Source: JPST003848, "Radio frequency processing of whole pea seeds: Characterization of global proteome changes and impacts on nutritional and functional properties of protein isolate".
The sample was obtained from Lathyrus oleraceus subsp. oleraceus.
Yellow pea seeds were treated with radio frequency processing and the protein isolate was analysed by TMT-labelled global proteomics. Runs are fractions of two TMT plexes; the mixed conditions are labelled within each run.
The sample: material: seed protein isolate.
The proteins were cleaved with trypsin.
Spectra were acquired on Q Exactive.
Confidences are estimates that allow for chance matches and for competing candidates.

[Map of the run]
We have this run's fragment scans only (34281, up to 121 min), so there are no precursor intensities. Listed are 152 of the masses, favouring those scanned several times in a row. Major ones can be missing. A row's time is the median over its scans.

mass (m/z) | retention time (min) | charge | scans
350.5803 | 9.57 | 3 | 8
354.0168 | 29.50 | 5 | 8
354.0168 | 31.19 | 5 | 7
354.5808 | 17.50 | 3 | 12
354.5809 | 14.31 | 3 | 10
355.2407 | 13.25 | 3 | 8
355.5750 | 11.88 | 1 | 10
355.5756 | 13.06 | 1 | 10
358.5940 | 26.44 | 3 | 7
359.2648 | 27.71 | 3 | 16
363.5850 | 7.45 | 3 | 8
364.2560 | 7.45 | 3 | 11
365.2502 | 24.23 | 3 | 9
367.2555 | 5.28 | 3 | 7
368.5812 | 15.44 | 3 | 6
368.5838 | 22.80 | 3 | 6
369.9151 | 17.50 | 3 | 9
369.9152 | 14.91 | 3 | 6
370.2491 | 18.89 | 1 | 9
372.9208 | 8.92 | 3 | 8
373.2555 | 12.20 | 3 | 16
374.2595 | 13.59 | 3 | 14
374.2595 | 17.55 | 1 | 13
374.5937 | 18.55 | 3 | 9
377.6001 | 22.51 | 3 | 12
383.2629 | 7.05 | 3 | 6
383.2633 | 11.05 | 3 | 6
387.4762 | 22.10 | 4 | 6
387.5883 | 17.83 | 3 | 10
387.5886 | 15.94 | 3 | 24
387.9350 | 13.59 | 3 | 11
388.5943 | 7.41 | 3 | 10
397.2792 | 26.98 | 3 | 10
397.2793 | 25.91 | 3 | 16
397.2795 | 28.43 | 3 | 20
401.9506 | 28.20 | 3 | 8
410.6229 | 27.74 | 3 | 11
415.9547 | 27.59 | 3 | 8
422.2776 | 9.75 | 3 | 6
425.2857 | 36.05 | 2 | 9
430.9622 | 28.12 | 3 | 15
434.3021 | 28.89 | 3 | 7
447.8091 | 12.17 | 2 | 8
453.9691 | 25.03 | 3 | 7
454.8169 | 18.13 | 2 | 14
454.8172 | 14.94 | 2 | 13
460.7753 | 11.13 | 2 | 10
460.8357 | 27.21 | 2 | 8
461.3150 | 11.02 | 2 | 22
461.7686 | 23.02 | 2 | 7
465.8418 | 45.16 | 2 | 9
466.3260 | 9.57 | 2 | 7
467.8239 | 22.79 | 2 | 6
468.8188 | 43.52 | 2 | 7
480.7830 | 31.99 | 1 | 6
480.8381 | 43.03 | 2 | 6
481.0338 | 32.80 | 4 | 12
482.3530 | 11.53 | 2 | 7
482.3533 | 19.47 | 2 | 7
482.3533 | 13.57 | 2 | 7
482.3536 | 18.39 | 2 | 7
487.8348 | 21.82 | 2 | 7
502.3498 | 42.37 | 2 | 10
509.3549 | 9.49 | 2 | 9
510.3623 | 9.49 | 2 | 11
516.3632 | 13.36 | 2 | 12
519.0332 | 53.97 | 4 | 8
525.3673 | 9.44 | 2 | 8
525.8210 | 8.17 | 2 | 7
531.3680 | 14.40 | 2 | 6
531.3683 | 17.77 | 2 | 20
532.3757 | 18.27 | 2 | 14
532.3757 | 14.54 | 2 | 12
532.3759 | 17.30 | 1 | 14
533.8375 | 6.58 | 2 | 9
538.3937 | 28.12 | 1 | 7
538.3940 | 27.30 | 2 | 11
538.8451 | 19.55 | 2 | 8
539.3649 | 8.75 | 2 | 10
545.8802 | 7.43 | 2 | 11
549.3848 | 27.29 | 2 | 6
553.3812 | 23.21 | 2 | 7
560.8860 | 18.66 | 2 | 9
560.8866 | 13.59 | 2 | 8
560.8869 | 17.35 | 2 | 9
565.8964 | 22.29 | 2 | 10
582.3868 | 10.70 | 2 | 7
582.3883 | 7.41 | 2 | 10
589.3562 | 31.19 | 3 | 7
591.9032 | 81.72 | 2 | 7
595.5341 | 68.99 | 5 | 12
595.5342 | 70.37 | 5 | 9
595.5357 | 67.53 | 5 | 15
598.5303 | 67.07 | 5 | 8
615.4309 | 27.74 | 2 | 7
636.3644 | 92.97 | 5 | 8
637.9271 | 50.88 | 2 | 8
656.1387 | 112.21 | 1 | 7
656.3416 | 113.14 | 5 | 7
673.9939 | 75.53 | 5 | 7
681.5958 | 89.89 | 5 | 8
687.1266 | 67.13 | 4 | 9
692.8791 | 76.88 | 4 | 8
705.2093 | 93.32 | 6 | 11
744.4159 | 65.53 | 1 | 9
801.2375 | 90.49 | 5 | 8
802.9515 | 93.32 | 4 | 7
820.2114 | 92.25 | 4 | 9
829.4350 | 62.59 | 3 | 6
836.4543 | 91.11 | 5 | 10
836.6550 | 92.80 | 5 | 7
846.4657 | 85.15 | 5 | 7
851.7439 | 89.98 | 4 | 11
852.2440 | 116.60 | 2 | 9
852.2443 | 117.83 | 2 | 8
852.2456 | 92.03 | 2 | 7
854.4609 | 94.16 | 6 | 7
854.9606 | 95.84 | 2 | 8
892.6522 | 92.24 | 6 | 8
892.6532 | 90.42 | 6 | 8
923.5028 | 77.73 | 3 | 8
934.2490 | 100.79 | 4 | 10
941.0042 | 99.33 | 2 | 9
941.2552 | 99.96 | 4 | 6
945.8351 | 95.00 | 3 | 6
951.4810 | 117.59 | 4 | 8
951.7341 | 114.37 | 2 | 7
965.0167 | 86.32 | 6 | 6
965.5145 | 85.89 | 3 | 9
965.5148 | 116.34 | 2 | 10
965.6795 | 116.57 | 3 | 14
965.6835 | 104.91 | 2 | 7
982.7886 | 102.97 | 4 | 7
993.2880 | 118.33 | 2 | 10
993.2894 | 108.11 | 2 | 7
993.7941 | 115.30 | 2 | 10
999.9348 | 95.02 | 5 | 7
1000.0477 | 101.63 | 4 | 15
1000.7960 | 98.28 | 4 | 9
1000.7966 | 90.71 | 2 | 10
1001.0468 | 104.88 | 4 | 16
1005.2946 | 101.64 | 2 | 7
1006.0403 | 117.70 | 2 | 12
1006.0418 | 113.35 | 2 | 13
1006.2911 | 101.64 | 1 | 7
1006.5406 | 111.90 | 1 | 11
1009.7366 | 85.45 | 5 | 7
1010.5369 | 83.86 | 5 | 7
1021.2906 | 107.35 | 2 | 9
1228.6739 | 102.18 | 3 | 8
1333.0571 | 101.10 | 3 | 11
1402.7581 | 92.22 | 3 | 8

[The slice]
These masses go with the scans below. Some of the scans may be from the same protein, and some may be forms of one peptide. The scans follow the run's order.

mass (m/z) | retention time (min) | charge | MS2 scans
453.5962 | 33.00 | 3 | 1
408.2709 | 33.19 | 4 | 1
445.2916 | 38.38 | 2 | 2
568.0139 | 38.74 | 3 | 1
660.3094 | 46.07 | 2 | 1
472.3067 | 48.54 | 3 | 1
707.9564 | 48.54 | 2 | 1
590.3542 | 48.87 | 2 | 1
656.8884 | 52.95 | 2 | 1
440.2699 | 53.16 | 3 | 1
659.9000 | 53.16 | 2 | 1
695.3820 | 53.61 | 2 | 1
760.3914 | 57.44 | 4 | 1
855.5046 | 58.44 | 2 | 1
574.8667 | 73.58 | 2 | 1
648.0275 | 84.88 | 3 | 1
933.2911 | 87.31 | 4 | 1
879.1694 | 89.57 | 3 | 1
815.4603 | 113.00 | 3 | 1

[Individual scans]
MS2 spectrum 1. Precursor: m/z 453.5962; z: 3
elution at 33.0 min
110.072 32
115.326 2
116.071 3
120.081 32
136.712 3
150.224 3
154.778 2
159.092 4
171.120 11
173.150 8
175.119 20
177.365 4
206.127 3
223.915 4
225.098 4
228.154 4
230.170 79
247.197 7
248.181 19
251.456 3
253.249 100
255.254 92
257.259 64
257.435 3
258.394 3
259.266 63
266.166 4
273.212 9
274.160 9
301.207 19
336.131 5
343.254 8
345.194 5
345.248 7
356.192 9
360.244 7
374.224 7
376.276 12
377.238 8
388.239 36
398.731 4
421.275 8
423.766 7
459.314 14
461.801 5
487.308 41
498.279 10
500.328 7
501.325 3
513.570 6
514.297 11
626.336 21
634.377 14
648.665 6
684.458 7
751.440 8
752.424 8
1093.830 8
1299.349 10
Explained peaks: y1 +R = 175.119; y3++ +HV = 206.127; y4 +S = 498.279; y5 +Q = 626.336; b1 +(+229.16)-A = 301.207; b2 +S = 388.239; b3 +V = 487.308; b4 +F = 634.377; a1 = 273.212; a2 = 360.244; a3 = 459.314; H immonium = 110.072; F immonium = 120.081; whole tag = 230.170
Interpretation: (+229.16)-ASVFVQSHVR
P(correct): 0.95

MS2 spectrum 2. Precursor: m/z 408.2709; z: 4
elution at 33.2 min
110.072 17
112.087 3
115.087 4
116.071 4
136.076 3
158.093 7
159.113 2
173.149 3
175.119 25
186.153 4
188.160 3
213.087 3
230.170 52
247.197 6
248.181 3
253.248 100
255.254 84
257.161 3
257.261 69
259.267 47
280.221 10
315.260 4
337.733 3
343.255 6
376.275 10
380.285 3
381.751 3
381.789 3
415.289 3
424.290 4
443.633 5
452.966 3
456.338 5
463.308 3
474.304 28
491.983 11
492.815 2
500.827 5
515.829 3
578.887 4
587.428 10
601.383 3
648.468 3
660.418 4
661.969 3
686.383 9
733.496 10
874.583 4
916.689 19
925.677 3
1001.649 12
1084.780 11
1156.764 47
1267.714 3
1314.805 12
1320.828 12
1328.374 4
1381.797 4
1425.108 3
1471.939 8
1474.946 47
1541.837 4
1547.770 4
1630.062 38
Explained peaks: y1 +R = 175.119; y4 +LSV = 474.304; y6 +PD = 686.383; b1 +(+229.16)-K(+229.16) = 587.428; b4 +K(+229.16)PD = 1156.764; b4++ = 578.887; b6+++ +LS = 452.966; y1-NH3 = 158.093; y2-NH3 = 257.161; a2 = 916.689; prec = 1630.062; R-NH3 immonium = 112.087; whole tag = 230.170
Interpretation: (+229.16)-K(+229.16)K(+229.16)PDLSVR
P(correct): 0.80

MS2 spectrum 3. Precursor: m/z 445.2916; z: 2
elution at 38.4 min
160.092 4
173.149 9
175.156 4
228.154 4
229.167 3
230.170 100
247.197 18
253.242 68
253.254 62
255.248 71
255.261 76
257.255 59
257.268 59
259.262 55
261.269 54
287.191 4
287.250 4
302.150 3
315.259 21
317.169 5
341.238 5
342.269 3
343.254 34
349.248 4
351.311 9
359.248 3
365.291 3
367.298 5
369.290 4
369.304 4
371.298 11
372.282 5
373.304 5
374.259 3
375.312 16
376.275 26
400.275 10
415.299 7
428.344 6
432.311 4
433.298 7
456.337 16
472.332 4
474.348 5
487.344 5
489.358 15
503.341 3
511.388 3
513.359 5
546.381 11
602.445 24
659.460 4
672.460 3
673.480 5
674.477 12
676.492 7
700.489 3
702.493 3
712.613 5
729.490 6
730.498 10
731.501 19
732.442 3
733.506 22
Explained peaks: none made
Interpretation: unidentified

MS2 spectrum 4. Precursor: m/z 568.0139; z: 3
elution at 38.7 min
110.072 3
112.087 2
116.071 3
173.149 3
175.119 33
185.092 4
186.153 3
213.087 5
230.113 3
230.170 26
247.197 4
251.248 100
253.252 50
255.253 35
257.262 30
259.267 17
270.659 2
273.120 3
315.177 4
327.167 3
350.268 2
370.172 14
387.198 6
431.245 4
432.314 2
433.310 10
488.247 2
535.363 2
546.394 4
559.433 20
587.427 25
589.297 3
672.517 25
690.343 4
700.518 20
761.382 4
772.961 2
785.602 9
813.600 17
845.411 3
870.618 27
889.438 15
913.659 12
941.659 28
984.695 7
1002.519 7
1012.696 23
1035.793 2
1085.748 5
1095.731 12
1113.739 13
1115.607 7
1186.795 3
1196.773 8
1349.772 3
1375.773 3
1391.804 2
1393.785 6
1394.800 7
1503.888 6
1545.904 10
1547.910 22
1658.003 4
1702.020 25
Explained peaks: y1 +R = 175.119; y3 +PD = 387.198; y4 +T = 488.247; y5 +T = 589.297; y6 +T = 690.343; y7 +A = 761.382; y9 +GA = 889.438; y10 +L = 1002.519; y11 +L = 1115.607; b1 +(+229.16)-K(+229.16) = 587.427; b2 +L = 700.518; b3 +L = 813.600; b4 +G = 870.618; b5 +A = 941.659; b6 +A = 1012.696; b7 +T = 1113.739; y2-NH3 = 273.120; y3-NH3 = 370.172; b7-H2O = 1095.731; b8-H2O = 1196.773; a1 = 559.433; a2 = 672.517; a3 = 785.602; a5 = 913.659; a6 = 984.695; a7 = 1085.748; prec = 1702.020; int. PD-CO = 185.092; int. PD = 213.087; R-NH3 immonium = 112.087; whole tag = 230.170
Interpretation: (+229.16)-K(+229.16)LLGAATTTPDR
P(correct): 0.99

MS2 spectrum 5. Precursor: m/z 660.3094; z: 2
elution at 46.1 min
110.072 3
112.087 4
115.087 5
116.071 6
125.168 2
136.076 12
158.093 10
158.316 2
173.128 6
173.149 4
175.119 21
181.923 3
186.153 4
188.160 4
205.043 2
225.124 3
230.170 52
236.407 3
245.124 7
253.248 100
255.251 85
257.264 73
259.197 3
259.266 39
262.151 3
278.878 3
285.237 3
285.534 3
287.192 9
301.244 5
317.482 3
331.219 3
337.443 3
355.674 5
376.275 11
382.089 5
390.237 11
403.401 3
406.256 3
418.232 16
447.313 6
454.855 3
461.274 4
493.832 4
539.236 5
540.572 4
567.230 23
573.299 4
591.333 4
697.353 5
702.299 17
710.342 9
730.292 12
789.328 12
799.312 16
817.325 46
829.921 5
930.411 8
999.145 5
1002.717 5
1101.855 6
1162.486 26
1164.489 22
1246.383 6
Explained peaks: y1 +R = 175.119; y2 +S = 262.151; b1 +[+229.1629]-G = 287.192; b2 +M = 418.232; b3 +C[+45.9877] = 567.230; b4 +Y = 730.292; b5 +S = 817.325; b6 +L = 930.411; y1-NH3 = 158.093; y2-NH3 = 245.124; y5-NH3 = 573.299; b5-H2O = 799.312; a1 = 259.197; a2 = 390.237; a3 = 539.236; a4 = 702.299; a5 = 789.328; R-NH3 immonium = 112.087; Y immonium = 136.076; whole tag = 230.170
Interpretation: [+229.1629]-GMC[+45.9877]YSLQSR
P(correct): 0.90

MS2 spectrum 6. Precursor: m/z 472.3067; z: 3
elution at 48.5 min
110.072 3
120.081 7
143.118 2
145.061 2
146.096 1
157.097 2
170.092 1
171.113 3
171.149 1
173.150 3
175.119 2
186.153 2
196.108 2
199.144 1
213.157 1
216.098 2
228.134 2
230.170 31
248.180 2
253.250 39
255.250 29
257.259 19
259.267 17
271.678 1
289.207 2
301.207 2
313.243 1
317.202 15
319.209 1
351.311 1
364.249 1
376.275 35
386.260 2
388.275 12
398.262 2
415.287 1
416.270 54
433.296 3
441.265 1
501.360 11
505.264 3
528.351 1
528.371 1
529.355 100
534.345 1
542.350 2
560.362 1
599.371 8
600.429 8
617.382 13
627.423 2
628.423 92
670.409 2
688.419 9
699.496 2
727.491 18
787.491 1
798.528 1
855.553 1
Explained peaks: y1 +K(+229.16) = 376.275; y3 +SP = 560.362; y4 +G = 617.382; y5 +A = 688.419; y6 +V = 787.491; b1 +(+229.16)-S = 317.202; b3 +LV = 529.355; b4 +V = 628.423; b5 +V = 727.491; b6 +A = 798.528; b7 +G = 855.553; y3-H2O = 542.350; y3-H2O++ = 271.678; y4-H2O = 599.371; y5-H2O = 670.409; a1 = 289.207; a3 = 501.360; a4 = 600.429; a5 = 699.496; int. VA-CO = 143.118; int. GS = 145.061; int. VA = 171.113; int. VV-CO = 171.149; int. VV = 199.144; int. LV = 213.157; int. AGS = 216.098; int. VAG = 228.134; whole tag = 230.170
Interpretation: (+229.16)-SLVVVAGSPK(+229.16)
P(correct): 0.85
Competing matches: (+229.16)-SVLVVAGSPK(+229.16) (0.15)
These differ by one swap of neighbours.

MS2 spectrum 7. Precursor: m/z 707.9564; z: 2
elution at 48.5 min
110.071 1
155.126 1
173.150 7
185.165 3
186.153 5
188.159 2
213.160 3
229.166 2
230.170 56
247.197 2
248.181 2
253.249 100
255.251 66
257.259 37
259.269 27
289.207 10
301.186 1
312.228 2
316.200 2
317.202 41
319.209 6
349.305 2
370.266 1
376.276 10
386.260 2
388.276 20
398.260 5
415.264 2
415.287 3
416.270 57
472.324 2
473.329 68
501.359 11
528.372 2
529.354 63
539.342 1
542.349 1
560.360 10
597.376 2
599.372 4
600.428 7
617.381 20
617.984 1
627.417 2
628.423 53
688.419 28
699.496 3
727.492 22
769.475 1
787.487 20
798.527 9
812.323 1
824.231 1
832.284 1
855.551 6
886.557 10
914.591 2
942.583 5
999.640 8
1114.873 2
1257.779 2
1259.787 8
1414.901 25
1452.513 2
Explained peaks: y1 +K(+229.16) = 376.276; y2 +P = 473.329; y3 +S = 560.360; y4 +G = 617.381; y5 +A = 688.419; y6 +V = 787.487; y7 +V = 886.557; y8 +L = 999.640; b1 +(+229.16)-S = 317.202; b2 +V = 416.270; b3 +L = 529.354; b4 +V = 628.423; b5 +V = 727.492; b6 +A = 798.527; b7 +G = 855.551; b8 +S = 942.583; y3-H2O = 542.349; y4-H2O = 599.372; y6-H2O = 769.475; b2-H2O = 398.260; a1 = 289.207; a2 = 388.276; a3 = 501.359; a4 = 600.428; a5 = 699.496; a8 = 914.591; prec = 1414.901; int. VL-CO = 185.165; int. VL = 213.160; int. VLV = 312.228; whole tag = 230.170
Interpretation: (+229.16)-SVLVVAGSPK(+229.16)
P(correct): 0.75

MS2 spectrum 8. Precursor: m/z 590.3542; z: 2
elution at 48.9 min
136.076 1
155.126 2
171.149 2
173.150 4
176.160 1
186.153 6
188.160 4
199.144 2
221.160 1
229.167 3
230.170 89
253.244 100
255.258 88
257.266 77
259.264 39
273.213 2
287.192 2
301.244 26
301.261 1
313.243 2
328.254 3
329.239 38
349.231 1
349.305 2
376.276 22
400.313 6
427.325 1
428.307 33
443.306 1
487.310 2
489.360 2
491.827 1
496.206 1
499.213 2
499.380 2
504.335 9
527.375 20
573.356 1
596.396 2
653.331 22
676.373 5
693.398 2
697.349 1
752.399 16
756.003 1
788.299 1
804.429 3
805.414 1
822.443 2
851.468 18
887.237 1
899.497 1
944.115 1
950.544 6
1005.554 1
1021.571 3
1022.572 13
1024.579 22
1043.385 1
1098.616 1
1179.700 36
Explained peaks: none made
Interpretation: unidentified

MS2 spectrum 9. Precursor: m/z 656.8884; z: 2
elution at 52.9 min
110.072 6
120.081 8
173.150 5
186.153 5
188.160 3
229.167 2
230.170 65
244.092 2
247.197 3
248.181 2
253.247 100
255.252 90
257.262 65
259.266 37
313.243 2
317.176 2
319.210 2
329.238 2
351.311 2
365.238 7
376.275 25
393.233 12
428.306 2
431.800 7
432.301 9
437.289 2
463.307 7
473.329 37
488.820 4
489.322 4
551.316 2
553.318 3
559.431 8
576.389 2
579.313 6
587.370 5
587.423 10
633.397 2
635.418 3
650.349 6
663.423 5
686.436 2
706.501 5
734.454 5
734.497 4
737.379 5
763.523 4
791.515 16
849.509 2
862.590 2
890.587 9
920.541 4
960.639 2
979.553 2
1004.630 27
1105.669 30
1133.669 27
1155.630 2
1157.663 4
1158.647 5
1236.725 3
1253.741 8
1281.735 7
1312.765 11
Explained peaks: y1 +K(+229.16) = 376.275; y2 +S = 463.307; y3 +L = 576.389; y4 +S = 663.423; y5 +A = 734.454; y6 +W = 920.541; b1 +(+229.16)-Y = 393.233; b2 +W = 579.313; b3 +A = 650.349; b4 +S = 737.379; a1 = 365.238; a2 = 551.316; prec = 1312.765; whole tag = 230.170
Interpretation: (+229.16)-YWASLSK(+229.16)
P(correct): 0.90
Apparently also in the isolation window: (+229.16)-K(+229.16)FGVNEFVNPK(+229.16), 3+, precursor 656.06. Ions: y2 = 473.329; y3 = 587.370; y4 = 686.436; b2 = 734.497; b3 = 791.515; b4 = 890.587; b5 = 1004.630; b6 = 1133.669

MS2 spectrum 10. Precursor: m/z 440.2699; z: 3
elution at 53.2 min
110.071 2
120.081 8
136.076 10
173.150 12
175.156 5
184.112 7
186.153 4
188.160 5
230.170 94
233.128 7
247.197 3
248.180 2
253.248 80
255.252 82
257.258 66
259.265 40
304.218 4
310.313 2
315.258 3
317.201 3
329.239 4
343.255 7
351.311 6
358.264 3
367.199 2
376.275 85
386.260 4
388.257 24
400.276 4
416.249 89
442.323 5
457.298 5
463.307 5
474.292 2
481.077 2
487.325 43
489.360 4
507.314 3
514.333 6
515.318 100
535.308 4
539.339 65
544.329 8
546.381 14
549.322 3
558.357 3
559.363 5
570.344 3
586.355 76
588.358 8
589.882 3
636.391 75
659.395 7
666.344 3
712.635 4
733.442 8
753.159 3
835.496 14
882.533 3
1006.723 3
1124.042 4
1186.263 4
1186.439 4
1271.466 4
Explained peaks: y1 +K(+229.16) = 376.275; y2 +Y = 539.339; y3 +P = 636.391; y4 +P = 733.442; b1 +(+229.16)-W = 416.249; b2 +V = 515.318; b3 +A = 586.355; y1-H2O = 358.264; a1 = 388.257; a2 = 487.325; a3 = 558.357; Y immonium = 136.076; whole tag = 230.170
Interpretation: (+229.16)-WVAPPYK(+229.16)
P(correct): 0.99

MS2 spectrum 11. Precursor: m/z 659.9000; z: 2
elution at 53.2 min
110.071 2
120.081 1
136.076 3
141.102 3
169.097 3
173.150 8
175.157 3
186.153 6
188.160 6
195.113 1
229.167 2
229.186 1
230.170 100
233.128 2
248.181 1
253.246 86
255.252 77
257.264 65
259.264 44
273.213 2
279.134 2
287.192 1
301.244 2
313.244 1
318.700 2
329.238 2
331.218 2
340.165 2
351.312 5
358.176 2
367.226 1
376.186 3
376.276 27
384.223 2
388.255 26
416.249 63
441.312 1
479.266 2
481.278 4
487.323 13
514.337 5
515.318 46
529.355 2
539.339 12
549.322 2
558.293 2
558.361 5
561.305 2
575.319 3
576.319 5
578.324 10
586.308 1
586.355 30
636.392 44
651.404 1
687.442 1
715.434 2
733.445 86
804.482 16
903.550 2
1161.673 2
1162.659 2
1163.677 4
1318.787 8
The same neutral mass as scan 10, at another charge and at about the same time. Shared peaks include scan 10's b1, b2, b3, y1, y2, y3 and y4.
Explained peaks: y1 +K(+229.16) = 376.276; y2 +Y = 539.339; y3 +P = 636.392; y4 +P = 733.445; y4++ = 367.226; y5 +A = 804.482; y6 +V = 903.550; b1 +(+229.16)-W = 416.249; b2 +V = 515.318; b3 +A = 586.355; y4-H2O = 715.434; a1 = 388.255; a2 = 487.323; a3 = 558.361; prec = 1318.787; int. AP-CO = 141.102; int. AP = 169.097; int. PP = 195.113; int. PPY = 358.176; Y immonium = 136.076; whole tag = 230.170
Interpretation: (+229.16)-WVAPPYK(+229.16)
P(correct): 0.99

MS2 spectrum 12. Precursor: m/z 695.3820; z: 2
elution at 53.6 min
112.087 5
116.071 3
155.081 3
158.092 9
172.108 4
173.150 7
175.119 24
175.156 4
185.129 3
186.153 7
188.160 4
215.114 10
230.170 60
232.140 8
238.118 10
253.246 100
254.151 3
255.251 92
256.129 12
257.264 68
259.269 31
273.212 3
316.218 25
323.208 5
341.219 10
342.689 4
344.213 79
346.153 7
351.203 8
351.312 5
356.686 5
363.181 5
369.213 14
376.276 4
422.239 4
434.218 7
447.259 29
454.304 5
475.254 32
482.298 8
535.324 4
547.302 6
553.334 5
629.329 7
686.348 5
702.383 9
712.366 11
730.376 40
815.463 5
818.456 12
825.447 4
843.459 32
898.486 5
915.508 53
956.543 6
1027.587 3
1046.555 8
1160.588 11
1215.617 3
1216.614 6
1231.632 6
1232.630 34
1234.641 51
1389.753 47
Explained peaks: y1 +R = 175.119; y2 +G = 232.140; y3 +M = 363.181; y4 +A = 434.218; y5 +I = 547.302; y8 +GTI = 818.456; y9 +P = 915.508; y10 +M = 1046.555; b1 +(+229.16)-N = 344.213; b2 +M = 475.254; b4 +PG = 629.329; b5 +T = 730.376; b6 +I = 843.459; b7 +I = 956.543; b8 +A = 1027.587; y1-NH3 = 158.092; y2-NH3 = 215.114; y3-NH3 = 346.153; y9-NH3 = 898.486; b5-H2O = 712.366; b6-H2O = 825.447; a1 = 316.218; a2 = 447.259; a5 = 702.383; a6 = 815.463; prec = 1389.753; int. PGT-H2O = 238.118; int. PGT = 256.129; int. PGTI = 369.213; int. PGTII = 482.298; int. PGTIIA = 553.334; R-NH3 immonium = 112.087; whole tag = 230.170
Interpretation: (+229.16)-NMPGTIIAMGR
P(correct): 0.99

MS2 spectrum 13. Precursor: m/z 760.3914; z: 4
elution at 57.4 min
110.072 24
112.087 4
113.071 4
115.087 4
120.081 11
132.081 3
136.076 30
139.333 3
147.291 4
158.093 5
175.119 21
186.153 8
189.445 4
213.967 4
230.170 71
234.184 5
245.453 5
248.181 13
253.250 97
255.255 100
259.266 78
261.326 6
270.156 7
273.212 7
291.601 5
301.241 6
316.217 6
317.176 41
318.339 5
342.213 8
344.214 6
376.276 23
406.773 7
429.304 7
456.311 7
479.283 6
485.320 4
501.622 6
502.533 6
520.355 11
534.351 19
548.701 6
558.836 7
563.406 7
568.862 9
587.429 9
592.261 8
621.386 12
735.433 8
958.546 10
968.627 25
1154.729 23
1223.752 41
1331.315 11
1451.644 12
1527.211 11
Explained peaks: y1 +R = 175.119; b1 +[+229.1629]-K[+229.1629] = 587.429; b3++ +PQ = 406.773; b4++ +V = 456.311; b5 +G = 968.627; b6++ +V = 534.351; b7 +S = 1154.729; b8++ +S = 621.386; y1-NH3 = 158.093; b7-H2O++ = 568.862; b8-H2O = 1223.752; H immonium = 110.072; R-NH3 immonium = 112.087; Y immonium = 136.076; whole tag = 230.170
Interpretation: [+229.1629]-K[+229.1629]PQVGVSSVWYEGNTC[+45.9877]NM[+15.9949]HLLR
P(correct): 0.90

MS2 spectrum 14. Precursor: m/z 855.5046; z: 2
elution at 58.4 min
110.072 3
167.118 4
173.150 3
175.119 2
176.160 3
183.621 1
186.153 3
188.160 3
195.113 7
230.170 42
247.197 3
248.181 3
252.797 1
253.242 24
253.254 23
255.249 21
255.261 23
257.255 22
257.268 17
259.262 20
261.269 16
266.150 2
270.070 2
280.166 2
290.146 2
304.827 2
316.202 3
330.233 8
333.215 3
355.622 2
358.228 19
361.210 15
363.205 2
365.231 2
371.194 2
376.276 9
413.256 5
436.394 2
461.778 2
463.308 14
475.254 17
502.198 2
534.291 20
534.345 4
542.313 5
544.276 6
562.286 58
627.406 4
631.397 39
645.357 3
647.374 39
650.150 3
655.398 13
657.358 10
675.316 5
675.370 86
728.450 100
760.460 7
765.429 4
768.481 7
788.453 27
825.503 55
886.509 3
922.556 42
Explained peaks: y1 +K(+229.16) = 376.276; y2 +S = 463.308; y3 +A = 534.345; y4 +P = 631.397; y5 +P = 728.450; y6 +P = 825.503; y6++ = 413.256; y7 +P = 922.556; y7++ = 461.778; b1 +(+229.16)-M = 361.210; b2 +N = 475.254; b3 +S = 562.286; b4 +L = 675.370; b5 +I = 788.453; b3-H2O = 544.276; b4-H2O = 657.358; a1 = 333.215; a3 = 534.291; a4 = 647.374; a5 = 760.460; int. PP-CO = 167.118; int. PP = 195.113; int. PPA = 266.150; int. PPPA = 363.205; whole tag = 230.170
Interpretation: (+229.16)-MNSLIPPPPASK(+229.16)
P(correct): 0.99

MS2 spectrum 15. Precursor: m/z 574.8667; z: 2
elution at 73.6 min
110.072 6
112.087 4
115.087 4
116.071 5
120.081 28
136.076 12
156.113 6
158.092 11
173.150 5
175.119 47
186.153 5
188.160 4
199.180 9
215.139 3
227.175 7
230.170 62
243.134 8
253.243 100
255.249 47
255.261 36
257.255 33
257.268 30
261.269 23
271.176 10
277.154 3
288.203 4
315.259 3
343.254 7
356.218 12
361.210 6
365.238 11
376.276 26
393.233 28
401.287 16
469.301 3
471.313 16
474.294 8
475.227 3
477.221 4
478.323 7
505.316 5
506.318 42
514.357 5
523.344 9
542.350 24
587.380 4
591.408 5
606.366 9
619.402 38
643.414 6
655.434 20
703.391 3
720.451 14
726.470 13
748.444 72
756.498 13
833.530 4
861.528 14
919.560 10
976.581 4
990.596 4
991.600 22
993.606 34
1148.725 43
Explained peaks: y1 +R = 175.119; y2 +L = 288.203; y3 +L = 401.287; y5 +LE = 643.414; y6 +L = 756.498; b1 +(+229.16)-Y = 393.233; b2 +L = 506.318; b3 +L = 619.402; b4 +E = 748.444; b5 +L = 861.528; y1-NH3 = 158.092; y2-NH3 = 271.176; a1 = 365.238; a2 = 478.323; a3 = 591.408; a4 = 720.451; a5 = 833.530; prec = 1148.725; int. LLE = 356.218; int. LLEL = 469.301; R-NH3 immonium = 112.087; Y immonium = 136.076; whole tag = 230.170
Interpretation: (+229.16)-YLLELLR
P(correct): 0.99

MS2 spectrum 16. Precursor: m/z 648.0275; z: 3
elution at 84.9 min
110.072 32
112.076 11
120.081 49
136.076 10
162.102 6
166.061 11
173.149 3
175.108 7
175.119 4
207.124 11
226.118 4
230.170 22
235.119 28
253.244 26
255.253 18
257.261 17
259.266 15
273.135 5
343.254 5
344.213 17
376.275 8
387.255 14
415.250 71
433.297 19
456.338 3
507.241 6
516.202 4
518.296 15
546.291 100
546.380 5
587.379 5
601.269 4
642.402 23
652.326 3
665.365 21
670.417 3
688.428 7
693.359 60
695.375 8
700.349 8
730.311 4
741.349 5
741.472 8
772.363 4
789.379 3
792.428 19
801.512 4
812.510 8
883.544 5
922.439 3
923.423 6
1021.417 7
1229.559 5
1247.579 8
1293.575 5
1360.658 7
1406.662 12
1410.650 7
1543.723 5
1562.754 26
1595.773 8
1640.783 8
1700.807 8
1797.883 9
Explained peaks: y1 +R = 175.119; y5 = 601.269; y6 +E = 730.311; b1 +(+229.16)-L = 343.254; b2 +I = 456.338; b3 +M = 587.379; b4 +T = 688.428; b5 +L = 801.512; b4-H2O = 670.417; H immonium = 110.072; whole tag = 230.170
Interpretation: (+229.16)-LIMTLANLIEHSSDR
P(correct): 0.90

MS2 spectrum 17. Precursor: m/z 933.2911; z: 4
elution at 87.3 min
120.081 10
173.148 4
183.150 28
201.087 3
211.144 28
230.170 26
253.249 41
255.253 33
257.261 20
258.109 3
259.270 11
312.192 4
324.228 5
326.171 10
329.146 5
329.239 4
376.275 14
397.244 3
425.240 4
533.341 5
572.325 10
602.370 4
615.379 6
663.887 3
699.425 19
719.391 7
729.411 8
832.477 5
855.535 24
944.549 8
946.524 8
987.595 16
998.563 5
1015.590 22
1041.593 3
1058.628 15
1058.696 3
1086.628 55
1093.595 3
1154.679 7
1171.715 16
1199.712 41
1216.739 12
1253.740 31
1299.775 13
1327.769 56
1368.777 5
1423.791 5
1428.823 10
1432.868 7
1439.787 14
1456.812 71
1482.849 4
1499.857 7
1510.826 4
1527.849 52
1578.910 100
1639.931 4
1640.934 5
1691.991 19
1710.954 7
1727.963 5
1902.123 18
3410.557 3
Explained peaks: y1 +K(+229.16) = 376.275; y3 +PE = 602.370; y4 +P = 699.425; y5 +R = 855.535; y7 +AD = 1041.593; y8 +L = 1154.679; y9 +V = 1253.740; y10 +D = 1368.777; y12 +PL = 1578.910; y13 +L = 1691.991; y15 +PI = 1902.123; b2 +(+229.16)-FR = 533.341; b6 = 944.549; b7 +A = 1015.590; b8 +A = 1086.628; b9 +L = 1199.712; b10 +Q = 1327.769; b11 +E = 1456.812; b12 +A = 1527.849; b13 +L = 1640.934; b14 +S = 1727.963; b3-NH3 = 615.379; b7-NH3 = 998.563; b11-NH3 = 1439.787; b12-NH3 = 1510.826; b14-NH3 = 1710.954; a7 = 987.595; a8 = 1058.628; a9 = 1171.715; a10 = 1299.775; a11 = 1428.823; a12 = 1499.857; int. PI-CO = 183.150; int. EA = 201.087; int. PI = 211.144; int. QE = 258.109; int. TPI = 312.192; int. PIL = 324.228; int. PLD = 326.171; int. QEA = 329.146; int. PLDV = 425.240; F immonium = 120.081; whole tag = 230.170
Interpretation: (+229.16)-FRVPTNAALQEALSTPILPLDVLADRPPEK(+229.16)
P(correct): 0.99

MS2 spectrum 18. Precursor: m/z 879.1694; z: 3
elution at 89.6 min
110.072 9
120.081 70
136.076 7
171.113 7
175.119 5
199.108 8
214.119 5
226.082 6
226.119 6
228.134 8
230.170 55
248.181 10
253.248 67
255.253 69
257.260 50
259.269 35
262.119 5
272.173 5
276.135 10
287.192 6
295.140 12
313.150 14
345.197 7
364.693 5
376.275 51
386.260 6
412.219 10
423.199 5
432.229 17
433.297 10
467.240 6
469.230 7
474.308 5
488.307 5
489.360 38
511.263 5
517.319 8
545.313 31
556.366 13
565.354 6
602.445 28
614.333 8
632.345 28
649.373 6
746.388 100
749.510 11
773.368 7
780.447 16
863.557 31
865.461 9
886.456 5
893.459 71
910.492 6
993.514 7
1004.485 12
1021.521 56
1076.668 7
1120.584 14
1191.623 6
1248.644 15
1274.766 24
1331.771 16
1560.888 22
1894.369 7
Explained peaks: y1 +K(+229.16) = 376.275; y2 +L = 489.360; y3 +L = 602.445; y4 +F = 749.510; y5 +N = 863.557; y7 +NV = 1076.668; y9 +PT = 1274.766; b1 +(+229.16)-D = 345.197; b2 +S = 432.229; b3 +L = 545.313; b4 +S = 632.345; b5 +N = 746.388; b6 +F = 893.459; b7 +Q = 1021.521; b8 +V = 1120.584; b9 +A = 1191.623; b10 +G = 1248.644; b4-H2O = 614.333; b7-NH3 = 1004.485; a3 = 517.319; a6 = 865.461; a7 = 993.514; int. VA = 171.113; int. PT = 199.108; int. NV = 214.119; int. QV = 228.134; int. NF = 262.119; int. FQ = 276.135; int. PTN-H2O = 295.140; int. PTN = 313.150; int. PTNV = 412.219; F immonium = 120.081; whole tag = 230.170
Interpretation: (+229.16)-DSLSNFQVAGLPTNVNFLLK(+229.16)
P(correct): 0.99

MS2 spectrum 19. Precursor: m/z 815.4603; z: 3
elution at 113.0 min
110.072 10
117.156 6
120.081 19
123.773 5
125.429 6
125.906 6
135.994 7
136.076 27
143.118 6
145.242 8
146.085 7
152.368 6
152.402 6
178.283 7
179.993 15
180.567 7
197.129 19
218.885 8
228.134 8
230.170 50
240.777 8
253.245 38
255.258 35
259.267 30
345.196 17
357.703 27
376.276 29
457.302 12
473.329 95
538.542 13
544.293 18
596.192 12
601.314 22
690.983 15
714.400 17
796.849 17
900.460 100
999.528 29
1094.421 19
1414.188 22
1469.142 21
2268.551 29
Explained peaks: y1 +K(+229.16) = 376.276; y2 +P = 473.329; b1 +(+229.16)-N(+0.98) = 345.196; b3 +AQ = 544.293; b4 +G = 601.314; b5 +L = 714.400; b7 +AD = 900.460; b8 +V = 999.528; whole tag = 230.170
Interpretation: (+229.16)-N(+0.98)AQGLADVLTEMLSALNPK(+229.16)
P(correct): 0.90

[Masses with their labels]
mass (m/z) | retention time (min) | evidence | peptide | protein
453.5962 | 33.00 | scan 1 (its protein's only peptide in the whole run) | (+229.16)-ASVFVQSHVR | tryptophan--tRNA ligase (A0A9D4WKE3) (rests on one peptide)
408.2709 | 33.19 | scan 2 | (+229.16)-K(+229.16)K(+229.16)PDLSVR (uncertain) | Uncharacterized protein (A0A9D4WMY0), if the peptide is right
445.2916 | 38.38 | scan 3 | not assigned | -
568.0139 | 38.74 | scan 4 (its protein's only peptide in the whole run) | (+229.16)-K(+229.16)LLGAATTTPDR | Non-specific lipid-transfer protein 2 (A0A158V755) (rests on one peptide)
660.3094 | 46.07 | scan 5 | [+229.1629]-GMC[+45.9877]YSLQSR | dihydroxy-acid dehydratase (A0A9D5BNY2)
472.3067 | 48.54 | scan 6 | (+229.16)-SLVVVAGSPK(+229.16) | Uncharacterized protein (A0A9D4X384)
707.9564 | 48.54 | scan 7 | (+229.16)-SVLVVAGSPK(+229.16) (uncertain) | -
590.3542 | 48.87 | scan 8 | not assigned | -
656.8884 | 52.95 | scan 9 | (+229.16)-YWASLSK(+229.16) | Uncharacterized protein (A0A9D4X384)
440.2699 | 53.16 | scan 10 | (+229.16)-WVAPPYK(+229.16) | dihydroxy-acid dehydratase (A0A9D5BNY2)
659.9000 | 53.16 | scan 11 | (+229.16)-WVAPPYK(+229.16) | dihydroxy-acid dehydratase (A0A9D5BNY2)
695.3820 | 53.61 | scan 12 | (+229.16)-NMPGTIIAMGR | dihydroxy-acid dehydratase (A0A9D5BNY2)
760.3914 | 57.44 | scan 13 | [+229.1629]-K[+229.1629]PQVGVSSVWYEGNTC[+45.9877]NM[+15.9949]HLLR | dihydroxy-acid dehydratase (A0A9D5BNY2)
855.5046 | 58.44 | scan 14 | (+229.16)-MNSLIPPPPASK(+229.16) | Uncharacterized protein (A0A9D4WMY0)
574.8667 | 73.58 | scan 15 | (+229.16)-YLLELLR | dihydroxy-acid dehydratase (A0A9D5BNY2)
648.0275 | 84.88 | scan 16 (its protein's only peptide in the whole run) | (+229.16)-LIMTLANLIEHSSDR | Aminopeptidase (A0A9D4XWR9) (rests on one peptide)
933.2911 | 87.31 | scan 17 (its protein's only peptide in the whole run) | (+229.16)-FRVPTNAALQEALSTPILPLDVLADRPPEK(+229.16) | Translocon-associated protein subunit beta (A0A9D4XV76) (rests on one peptide)
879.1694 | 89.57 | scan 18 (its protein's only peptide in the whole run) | (+229.16)-DSLSNFQVAGLPTNVNFLLK(+229.16) | Methylcrotonoyl-CoA carboxylase subunit alpha, mitochondrial (A0A9D4W4W3) (rests on one peptide)
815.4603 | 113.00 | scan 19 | (+229.16)-N(+0.98)AQGLADVLTEMLSALNPK(+229.16) | Uncharacterized protein (A0A9D4WMY0)

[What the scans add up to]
- Scans 5, 10, 11, 12, 13 and 15: 5 peptides of dihydroxy-acid dehydratase (KIW84_014941, A0A9D5BNY2). These scans cover residues 104-125, 159-167, 195-205, 307-313 and 597-603 of its 627 residues.
- Scans 6 and 9: 2 peptides of Uncharacterized protein (KIW84_057454, A0A9D4X384). These scans cover residues 181-187 and 376-385 of its 452 residues.
- Scans 14 and 19: 2 peptides of Uncharacterized protein (KIW84_052546, A0A9D4WMY0). These scans cover residues 189-207 and 325-336 of its 508 residues. Scan 2 may belong here too.